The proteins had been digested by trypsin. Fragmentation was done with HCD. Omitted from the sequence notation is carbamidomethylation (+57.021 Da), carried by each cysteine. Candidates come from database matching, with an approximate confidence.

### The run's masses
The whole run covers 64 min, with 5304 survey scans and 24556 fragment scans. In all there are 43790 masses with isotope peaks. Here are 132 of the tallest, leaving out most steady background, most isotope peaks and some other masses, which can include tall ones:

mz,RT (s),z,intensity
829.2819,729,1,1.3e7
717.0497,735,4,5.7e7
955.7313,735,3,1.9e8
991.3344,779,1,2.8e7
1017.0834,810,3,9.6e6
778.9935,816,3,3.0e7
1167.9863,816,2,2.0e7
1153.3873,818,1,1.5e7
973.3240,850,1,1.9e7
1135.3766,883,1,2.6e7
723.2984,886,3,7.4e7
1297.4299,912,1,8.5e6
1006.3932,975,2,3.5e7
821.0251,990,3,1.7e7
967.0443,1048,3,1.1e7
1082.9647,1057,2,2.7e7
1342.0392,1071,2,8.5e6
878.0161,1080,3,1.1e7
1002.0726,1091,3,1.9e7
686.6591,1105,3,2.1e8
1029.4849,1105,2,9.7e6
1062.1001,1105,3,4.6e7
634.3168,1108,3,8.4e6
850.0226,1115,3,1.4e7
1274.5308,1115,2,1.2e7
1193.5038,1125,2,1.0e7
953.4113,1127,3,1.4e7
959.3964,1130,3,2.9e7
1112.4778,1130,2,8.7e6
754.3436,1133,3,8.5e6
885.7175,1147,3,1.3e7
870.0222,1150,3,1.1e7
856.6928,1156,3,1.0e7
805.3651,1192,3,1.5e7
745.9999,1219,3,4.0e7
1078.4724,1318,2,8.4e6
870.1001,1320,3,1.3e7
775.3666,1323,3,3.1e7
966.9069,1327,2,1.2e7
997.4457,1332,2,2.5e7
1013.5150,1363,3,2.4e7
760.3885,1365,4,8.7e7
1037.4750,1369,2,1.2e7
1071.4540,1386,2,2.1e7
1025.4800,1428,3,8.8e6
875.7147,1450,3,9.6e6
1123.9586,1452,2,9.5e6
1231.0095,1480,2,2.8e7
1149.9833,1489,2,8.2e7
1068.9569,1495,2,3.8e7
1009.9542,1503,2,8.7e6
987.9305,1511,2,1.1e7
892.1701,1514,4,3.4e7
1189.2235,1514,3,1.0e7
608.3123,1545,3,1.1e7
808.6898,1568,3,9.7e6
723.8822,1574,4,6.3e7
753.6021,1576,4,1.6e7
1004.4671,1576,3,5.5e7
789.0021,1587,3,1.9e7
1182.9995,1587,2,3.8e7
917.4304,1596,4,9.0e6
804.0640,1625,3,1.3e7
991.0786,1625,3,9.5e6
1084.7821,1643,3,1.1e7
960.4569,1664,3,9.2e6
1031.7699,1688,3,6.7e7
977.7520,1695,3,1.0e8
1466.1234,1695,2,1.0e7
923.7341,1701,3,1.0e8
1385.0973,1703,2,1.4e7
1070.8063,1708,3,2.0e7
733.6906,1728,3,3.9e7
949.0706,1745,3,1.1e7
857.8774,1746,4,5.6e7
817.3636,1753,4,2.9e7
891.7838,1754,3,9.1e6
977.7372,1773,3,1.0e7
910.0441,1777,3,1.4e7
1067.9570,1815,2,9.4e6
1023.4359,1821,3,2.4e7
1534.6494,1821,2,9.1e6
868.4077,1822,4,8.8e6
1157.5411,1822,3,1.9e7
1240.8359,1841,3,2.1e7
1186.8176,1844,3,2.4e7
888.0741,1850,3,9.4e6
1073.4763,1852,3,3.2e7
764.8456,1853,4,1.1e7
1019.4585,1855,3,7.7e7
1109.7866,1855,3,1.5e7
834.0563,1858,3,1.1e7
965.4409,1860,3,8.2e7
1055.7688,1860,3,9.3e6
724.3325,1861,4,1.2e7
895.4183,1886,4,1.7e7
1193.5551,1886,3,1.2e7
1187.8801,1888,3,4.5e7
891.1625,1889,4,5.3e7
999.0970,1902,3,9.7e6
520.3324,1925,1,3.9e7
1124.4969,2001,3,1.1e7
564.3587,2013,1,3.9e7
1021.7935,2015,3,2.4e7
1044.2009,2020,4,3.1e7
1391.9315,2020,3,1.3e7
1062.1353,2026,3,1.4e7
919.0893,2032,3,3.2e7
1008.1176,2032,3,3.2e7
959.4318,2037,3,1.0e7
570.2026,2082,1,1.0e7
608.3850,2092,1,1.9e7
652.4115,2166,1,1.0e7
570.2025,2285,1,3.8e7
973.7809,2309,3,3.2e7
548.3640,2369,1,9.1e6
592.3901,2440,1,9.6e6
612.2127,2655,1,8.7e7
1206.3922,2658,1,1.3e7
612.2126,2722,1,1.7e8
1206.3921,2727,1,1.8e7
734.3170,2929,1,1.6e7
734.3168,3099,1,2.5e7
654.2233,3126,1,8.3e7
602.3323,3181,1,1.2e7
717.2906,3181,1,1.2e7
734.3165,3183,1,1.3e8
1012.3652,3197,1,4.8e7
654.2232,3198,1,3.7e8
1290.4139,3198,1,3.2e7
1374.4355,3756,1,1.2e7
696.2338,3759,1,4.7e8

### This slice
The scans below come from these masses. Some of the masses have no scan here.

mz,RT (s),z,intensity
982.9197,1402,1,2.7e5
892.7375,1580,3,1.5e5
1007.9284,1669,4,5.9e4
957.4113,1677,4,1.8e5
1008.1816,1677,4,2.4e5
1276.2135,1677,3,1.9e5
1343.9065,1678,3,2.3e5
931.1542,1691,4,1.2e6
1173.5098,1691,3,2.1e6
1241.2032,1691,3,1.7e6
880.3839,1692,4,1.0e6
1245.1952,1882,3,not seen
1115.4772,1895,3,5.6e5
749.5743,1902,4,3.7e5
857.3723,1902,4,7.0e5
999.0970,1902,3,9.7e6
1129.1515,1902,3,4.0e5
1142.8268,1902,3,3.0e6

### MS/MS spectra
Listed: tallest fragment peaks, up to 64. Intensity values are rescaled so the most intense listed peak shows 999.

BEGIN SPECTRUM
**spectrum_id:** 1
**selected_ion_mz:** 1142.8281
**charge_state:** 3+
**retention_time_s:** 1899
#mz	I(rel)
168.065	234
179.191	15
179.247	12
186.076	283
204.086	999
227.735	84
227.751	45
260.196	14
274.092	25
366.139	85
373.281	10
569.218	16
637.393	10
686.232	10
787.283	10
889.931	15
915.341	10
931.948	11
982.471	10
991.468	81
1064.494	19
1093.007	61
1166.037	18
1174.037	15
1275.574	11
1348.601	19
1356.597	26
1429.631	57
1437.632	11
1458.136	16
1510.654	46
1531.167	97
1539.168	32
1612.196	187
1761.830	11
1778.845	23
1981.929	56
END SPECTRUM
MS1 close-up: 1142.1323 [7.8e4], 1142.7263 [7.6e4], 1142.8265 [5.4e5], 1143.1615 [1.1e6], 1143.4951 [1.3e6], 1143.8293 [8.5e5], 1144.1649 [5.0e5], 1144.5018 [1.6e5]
Leading candidate: WSCDHTQN(+1647.61)ITYLLK
Confidence in the match: 0.90
Not ruled out: none
What each peak is:
204.09: HexNAc
186.08: HexNAc-H2O
168.07: HexNAc-2H2O
366.14: HexHexNAc
991.47: Y1 2+
1093.01: Y2 2+
1981.93: Y1
1778.85: Y0
1064.49: Y1+Fuc 2+
1166.04: Y2+Fuc 2+
1174.04: Y3 2+
889.93: Y0 2+
260.20: y2
637.39: y5
787.28: b6
915.34: b7
686.23: b5
373.28: y3

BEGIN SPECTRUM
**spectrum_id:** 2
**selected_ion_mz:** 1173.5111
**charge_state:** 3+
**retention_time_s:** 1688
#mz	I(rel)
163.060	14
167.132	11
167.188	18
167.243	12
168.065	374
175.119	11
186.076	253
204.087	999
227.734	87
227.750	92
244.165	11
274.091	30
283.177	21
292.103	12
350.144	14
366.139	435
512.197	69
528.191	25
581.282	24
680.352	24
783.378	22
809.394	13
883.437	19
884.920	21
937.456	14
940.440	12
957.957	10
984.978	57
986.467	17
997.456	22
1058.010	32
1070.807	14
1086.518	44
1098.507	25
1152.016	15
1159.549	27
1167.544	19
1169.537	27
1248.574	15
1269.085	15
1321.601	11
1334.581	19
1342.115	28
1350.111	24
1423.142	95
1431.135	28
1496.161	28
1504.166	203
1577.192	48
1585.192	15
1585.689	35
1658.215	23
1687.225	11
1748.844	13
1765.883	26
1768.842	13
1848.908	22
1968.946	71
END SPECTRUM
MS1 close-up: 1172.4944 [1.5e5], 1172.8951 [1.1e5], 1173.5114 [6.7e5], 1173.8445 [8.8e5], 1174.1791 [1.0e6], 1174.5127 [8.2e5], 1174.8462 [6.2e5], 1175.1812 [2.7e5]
Leading candidate: ISPGKNATGMEVGWYR with an N-glycan of about 1753 Da, composition not settled
Confidence in the match: 0.90
Not ruled out: none
What each peak is:
204.09: HexNAc
366.14: HexHexNAc
168.07: HexNAc-2H2O
186.08: HexNAc-H2O
1968.95: Y1
512.20: HexHexNAcFuc
984.98: Y1 2+
1086.52: b11
1058.01: Y1+Fuc 2+
1159.55: Y2+Fuc 2+
1169.54: y10
1765.88: Y0
1098.51: y9
528.19: Hex2HexNAc
680.35: y5
581.28: y4
997.46: y8
783.38: y14 2+
283.18: int PGK
1167.54: Y3 2+
883.44: Y0 2+
1248.57: Y4 2+
809.39: y6
940.44: y7
175.12: y1

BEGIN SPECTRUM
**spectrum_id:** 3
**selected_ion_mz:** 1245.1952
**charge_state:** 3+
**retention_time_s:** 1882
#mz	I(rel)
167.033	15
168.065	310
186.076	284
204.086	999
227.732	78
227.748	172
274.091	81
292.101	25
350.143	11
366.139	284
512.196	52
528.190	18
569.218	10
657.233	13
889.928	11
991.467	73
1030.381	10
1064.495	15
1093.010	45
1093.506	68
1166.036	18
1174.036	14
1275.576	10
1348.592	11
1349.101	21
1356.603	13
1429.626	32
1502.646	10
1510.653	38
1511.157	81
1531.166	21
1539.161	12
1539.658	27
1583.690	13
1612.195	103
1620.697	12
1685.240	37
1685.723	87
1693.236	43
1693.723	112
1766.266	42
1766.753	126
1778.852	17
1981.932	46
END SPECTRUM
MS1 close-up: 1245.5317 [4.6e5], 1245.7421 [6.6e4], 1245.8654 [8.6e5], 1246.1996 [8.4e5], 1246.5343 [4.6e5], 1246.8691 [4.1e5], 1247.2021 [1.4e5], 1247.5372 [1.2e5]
Leading candidate: unknown

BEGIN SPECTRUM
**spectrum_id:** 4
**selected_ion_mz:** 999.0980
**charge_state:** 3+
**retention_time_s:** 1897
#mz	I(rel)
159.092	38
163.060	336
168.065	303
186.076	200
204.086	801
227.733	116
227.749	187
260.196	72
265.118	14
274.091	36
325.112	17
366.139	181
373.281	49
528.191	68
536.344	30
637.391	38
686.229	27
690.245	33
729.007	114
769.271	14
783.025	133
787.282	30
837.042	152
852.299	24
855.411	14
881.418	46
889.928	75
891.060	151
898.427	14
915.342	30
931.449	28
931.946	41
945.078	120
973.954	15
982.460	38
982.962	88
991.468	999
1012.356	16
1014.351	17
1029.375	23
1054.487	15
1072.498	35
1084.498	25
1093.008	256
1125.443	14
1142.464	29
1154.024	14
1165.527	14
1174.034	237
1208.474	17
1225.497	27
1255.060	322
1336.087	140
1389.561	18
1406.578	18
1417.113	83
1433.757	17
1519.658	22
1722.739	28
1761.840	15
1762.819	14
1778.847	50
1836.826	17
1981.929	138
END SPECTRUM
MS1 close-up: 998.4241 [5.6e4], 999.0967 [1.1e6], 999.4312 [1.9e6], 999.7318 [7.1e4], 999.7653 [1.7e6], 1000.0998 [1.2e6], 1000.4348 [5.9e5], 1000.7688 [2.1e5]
Leading candidate: WSCDHTQNITYLLK carrying about 1216 Da of N-glycan of unsettled composition
Confidence in the match: 0.90
Not ruled out: none
What each peak is:
991.47: Y1 2+
204.09: HexNAc
1255.06: Y4 2+
168.07: HexNAc-2H2O
1093.01: Y2 2+
1174.03: Y3 2+
186.08: HexNAc-H2O
366.14: HexHexNAc
837.04: Y4 3+
891.06: Y5 3+
1336.09: Y5 2+
1981.93: Y1
783.03: Y3 3+
729.01: Y2 3+
889.93: Y0 2+
260.20: y2
528.19: Hex2HexNAc
1778.85: Y0
373.28: y3
159.09: Imm-W
637.39: y5
536.34: y4
787.28: b6
915.34: b7
1142.46: b9
686.23: b5
1225.50: b10-H2O
1029.38: b8
1519.66: b12
1406.58: b11
1389.56: b11-NH3
1012.36: b8-NH3
1125.44: b9-NH3
769.27: b6-H2O
265.12: int TY

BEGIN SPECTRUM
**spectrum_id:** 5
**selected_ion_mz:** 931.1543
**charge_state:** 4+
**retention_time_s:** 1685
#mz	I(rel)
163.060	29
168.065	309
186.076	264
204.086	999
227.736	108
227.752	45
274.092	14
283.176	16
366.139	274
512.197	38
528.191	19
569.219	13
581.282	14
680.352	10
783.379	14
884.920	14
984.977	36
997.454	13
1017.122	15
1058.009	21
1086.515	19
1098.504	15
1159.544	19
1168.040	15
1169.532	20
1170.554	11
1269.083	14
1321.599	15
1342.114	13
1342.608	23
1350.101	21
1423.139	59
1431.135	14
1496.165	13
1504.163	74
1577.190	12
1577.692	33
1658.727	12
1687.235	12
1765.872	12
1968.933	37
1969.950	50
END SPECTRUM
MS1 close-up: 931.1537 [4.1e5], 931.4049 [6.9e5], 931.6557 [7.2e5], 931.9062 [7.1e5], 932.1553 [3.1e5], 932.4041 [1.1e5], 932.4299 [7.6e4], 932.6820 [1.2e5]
Leading candidate: ISPGKNATGMEVGWYR, glycosylated (about 1956 Da of glycan, composition uncertain)
Confidence in the match: 0.90
Not ruled out: none
What each peak is:
204.09: HexNAc
168.07: HexNAc-2H2O
366.14: HexHexNAc
186.08: HexNAc-H2O
1969.95: Y1 13C
512.20: HexHexNAcFuc
1968.93: Y1
984.98: Y1 2+
1058.01: Y1+Fuc 2+
1169.53: y10
1086.52: b11
1159.54: Y2+Fuc 2+
528.19: Hex2HexNAc
283.18: int PGK
1098.50: y9
783.38: y14 2+
581.28: y4
997.45: y8
1765.87: Y0
680.35: y5

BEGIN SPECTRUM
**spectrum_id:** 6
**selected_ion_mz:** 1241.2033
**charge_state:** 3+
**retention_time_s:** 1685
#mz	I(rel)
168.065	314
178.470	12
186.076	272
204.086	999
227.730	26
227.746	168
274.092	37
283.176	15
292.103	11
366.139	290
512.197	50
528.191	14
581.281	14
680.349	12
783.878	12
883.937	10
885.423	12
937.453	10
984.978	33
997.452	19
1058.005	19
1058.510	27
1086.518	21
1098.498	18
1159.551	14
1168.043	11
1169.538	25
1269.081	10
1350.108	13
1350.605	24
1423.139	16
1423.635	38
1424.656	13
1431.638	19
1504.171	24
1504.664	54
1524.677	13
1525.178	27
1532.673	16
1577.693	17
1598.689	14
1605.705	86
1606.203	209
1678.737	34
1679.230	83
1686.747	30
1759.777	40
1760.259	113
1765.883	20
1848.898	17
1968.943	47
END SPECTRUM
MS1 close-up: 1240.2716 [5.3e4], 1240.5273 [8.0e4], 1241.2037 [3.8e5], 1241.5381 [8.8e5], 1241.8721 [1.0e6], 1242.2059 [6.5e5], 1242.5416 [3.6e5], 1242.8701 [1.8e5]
Leading candidate: ISPGKNATGMEVGWYR with an N-glycan of about 1956 Da, composition not settled
Confidence in the match: 0.90
Not ruled out: none
What each peak is:
204.09: HexNAc
168.07: HexNAc-2H2O
366.14: HexHexNAc
186.08: HexNAc-H2O
512.20: HexHexNAcFuc
1968.94: Y1
984.98: Y1 2+
1058.51: Y1+Fuc 2+ 13C
1169.54: y10
1086.52: b11
997.45: y8
1058.01: Y1+Fuc 2+
1098.50: y9
283.18: int PGK
1159.55: Y2+Fuc 2+
581.28: y4
528.19: Hex2HexNAc
680.35: y5

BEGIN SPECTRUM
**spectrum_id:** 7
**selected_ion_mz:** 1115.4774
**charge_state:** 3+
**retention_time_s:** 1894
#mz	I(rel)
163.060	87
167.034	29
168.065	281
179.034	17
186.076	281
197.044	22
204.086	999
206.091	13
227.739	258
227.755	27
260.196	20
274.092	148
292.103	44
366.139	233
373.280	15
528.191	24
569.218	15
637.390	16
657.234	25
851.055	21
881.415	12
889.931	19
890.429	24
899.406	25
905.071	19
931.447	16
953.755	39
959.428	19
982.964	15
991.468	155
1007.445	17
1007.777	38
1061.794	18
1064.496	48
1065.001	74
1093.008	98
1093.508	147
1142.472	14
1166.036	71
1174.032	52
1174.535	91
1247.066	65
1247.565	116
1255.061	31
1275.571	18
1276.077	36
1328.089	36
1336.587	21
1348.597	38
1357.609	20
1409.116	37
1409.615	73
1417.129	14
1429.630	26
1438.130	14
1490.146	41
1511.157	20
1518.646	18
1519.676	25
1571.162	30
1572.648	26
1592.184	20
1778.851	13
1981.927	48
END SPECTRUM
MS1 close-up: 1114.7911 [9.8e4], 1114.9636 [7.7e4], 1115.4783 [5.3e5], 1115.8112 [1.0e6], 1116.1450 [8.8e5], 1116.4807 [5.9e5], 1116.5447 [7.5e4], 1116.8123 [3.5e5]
Leading candidate: WSCDHTQNITYLLK with an N-glycan of about 1566 Da, composition not settled
Confidence in the match: 0.90
Not ruled out: none
What each peak is:
204.09: HexNAc
168.07: HexNAc-2H2O
186.08: HexNAc-H2O
366.14: HexHexNAc
991.47: Y1 2+
1093.51: Y2 2+ 13C
1093.01: Y2 2+
1174.54: Y3 2+ 13C
1065.00: Y1+Fuc 2+ 13C
1166.04: Y2+Fuc 2+
1174.03: Y3 2+
1981.93: Y1
1064.50: Y1+Fuc 2+
1255.06: Y4 2+
890.43: Y0 2+ 13C
528.19: Hex2HexNAc
260.20: y2
889.93: Y0 2+
637.39: y5
373.28: y3
1142.47: b9
1778.85: Y0

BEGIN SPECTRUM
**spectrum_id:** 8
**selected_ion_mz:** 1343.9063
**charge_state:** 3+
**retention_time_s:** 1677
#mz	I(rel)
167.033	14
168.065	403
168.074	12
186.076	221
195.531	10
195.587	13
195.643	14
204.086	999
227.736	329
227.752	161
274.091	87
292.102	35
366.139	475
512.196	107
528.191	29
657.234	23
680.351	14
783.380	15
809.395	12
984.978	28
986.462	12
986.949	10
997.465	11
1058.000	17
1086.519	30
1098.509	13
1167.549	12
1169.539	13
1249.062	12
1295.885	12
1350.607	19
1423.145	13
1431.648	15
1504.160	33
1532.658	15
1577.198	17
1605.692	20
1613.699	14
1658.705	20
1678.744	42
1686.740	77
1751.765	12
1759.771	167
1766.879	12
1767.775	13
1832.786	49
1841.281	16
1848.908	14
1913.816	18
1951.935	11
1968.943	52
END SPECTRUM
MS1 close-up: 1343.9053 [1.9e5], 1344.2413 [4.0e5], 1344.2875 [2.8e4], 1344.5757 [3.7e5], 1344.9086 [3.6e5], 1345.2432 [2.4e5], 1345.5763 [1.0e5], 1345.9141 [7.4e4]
Leading candidate: ISPGKN(+2262.81)ATGMEVGWYR selected as M+1
Confidence in the match: 0.90
Not ruled out: none
What each peak is:
204.09: HexNAc
366.14: HexHexNAc
168.07: HexNAc-2H2O
186.08: HexNAc-H2O
512.20: HexHexNAcFuc
274.09: NeuAc-H2O
1968.94: Y1
292.10: NeuAc
1086.52: b11
528.19: Hex2HexNAc
984.98: Y1 2+
657.23: HexHexNAcNeuAc
1058.00: Y1+Fuc 2+
783.38: y14 2+
680.35: y5
1169.54: y10
1098.51: y9
1167.55: Y3 2+
809.40: y6
997.47: y8

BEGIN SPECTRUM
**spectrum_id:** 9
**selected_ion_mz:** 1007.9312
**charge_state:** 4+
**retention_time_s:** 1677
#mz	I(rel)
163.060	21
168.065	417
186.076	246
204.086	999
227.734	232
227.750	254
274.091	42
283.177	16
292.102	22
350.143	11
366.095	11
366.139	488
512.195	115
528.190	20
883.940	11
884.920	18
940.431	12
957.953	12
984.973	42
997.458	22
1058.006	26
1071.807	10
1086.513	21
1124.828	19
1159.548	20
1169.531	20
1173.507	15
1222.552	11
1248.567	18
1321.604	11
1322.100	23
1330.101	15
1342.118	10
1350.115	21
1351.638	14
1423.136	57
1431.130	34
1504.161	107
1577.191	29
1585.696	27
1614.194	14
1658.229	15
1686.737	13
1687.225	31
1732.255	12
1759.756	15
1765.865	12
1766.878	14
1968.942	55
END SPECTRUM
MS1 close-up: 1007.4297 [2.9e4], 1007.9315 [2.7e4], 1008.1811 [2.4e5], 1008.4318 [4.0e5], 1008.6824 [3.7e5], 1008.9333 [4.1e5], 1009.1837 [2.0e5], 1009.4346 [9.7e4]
Leading candidate: ISPGKN(+2262.81)ATGMEVGWYR
Confidence in the match: 0.90
Not ruled out: none
What each peak is:
204.09: HexNAc
366.14: HexHexNAc
168.07: HexNAc-2H2O
186.08: HexNAc-H2O
512.20: HexHexNAcFuc
1968.94: Y1
984.97: Y1 2+
274.09: NeuAc-H2O
1058.01: Y1+Fuc 2+
292.10: NeuAc
997.46: y8
1086.51: b11
528.19: Hex2HexNAc
1169.53: y10
1159.55: Y2+Fuc 2+
1248.57: Y4 2+
283.18: int PGK
1766.88: Y0 13C
1765.87: Y0
940.43: y7

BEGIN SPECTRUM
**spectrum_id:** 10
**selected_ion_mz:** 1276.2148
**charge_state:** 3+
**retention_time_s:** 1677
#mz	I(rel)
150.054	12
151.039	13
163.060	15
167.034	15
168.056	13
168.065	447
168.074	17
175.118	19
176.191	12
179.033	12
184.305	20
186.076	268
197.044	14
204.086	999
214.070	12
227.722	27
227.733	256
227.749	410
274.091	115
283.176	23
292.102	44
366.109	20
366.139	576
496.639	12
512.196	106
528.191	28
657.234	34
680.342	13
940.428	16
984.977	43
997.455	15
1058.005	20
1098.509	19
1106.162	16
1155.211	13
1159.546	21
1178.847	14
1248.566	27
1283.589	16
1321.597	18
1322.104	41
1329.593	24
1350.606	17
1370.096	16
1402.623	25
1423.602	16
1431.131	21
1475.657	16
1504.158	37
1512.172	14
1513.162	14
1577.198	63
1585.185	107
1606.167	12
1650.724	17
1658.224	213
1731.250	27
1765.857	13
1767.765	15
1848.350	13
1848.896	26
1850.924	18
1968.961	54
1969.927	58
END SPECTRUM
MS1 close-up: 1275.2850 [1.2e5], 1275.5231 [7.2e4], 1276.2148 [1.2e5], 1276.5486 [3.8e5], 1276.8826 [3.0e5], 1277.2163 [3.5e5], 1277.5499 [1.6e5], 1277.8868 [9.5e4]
Leading candidate: ISPGKN(+2059.73)ATGMEVGWYR selected as M+1
Confidence in the match: 0.90
Not ruled out: none
What each peak is:
204.09: HexNAc
366.14: HexHexNAc
168.07: HexNAc-2H2O
186.08: HexNAc-H2O
274.09: NeuAc-H2O
512.20: HexHexNAcFuc
1968.96: Y1
292.10: NeuAc
984.98: Y1 2+
657.23: HexHexNAcNeuAc
528.19: Hex2HexNAc
1248.57: Y4 2+
1329.59: Y5 2+
283.18: int PGK
1159.55: Y2+Fuc 2+
1058.01: Y1+Fuc 2+
1098.51: y9
175.12: y1
1283.59: y11
940.43: y7
997.46: y8
1765.86: Y0
680.34: y5

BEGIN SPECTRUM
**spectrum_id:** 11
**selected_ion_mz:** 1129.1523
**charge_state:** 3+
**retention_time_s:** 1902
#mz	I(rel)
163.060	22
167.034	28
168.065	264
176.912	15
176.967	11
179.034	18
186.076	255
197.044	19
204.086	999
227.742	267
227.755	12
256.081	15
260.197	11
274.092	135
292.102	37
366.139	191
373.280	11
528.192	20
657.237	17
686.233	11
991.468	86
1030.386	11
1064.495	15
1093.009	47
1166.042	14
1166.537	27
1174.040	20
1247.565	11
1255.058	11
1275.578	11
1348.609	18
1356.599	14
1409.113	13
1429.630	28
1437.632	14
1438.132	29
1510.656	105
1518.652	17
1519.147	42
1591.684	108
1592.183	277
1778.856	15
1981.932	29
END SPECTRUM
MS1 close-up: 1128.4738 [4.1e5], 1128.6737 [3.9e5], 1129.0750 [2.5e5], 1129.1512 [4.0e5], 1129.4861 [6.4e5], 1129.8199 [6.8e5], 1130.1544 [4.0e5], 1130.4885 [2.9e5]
Leading candidate: WSCDHTQNITYLLK carrying about 1607 Da of N-glycan of unsettled composition
Confidence in the match: 0.90
Not ruled out: none
What each peak is:
204.09: HexNAc
168.07: HexNAc-2H2O
186.08: HexNAc-H2O
366.14: HexHexNAc
991.47: Y1 2+
1093.01: Y2 2+
1981.93: Y1
1166.54: Y2+Fuc 2+ 13C
528.19: Hex2HexNAc
1174.04: Y3 2+
1778.86: Y0
1064.50: Y1+Fuc 2+
1166.04: Y2+Fuc 2+
373.28: y3
260.20: y2
686.23: b5
1255.06: Y4 2+

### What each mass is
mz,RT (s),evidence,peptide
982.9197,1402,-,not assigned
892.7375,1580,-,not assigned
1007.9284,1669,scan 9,ISPGKN(+2262.81)ATGMEVGWYR
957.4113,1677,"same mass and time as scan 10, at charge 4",ISPGKN(+2059.73)ATGMEVGWYR selected as M+1
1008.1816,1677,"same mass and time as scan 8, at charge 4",ISPGKN(+2262.81)ATGMEVGWYR selected as M+1
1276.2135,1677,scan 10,ISPGKN(+2059.73)ATGMEVGWYR selected as M+1
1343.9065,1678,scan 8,ISPGKN(+2262.81)ATGMEVGWYR selected as M+1
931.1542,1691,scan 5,ISPGKNATGMEVGWYR carrying about 1956 Da of N-glycan of unsettled composition
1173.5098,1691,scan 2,ISPGKNATGMEVGWYR carrying about 1753 Da of N-glycan of unsettled composition
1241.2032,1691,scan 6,ISPGKNATGMEVGWYR carrying about 1956 Da of N-glycan of unsettled composition
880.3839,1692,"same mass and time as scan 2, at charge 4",ISPGKNATGMEVGWYR plus an N-glycan near 1753 Da; its composition is open
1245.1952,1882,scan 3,not assigned
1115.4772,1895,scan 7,"WSCDHTQNITYLLK, glycosylated (about 1566 Da of glycan, composition uncertain)"
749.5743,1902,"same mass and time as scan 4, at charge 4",WSCDHTQNITYLLK plus an N-glycan near 1216 Da; its composition is open
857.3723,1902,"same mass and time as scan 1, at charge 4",WSCDHTQN(+1647.61)ITYLLK
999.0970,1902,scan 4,WSCDHTQNITYLLK plus an N-glycan near 1216 Da; its composition is open
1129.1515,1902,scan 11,"WSCDHTQNITYLLK with an N-glycan of about 1607 Da, composition not settled"
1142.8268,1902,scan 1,WSCDHTQN(+1647.61)ITYLLK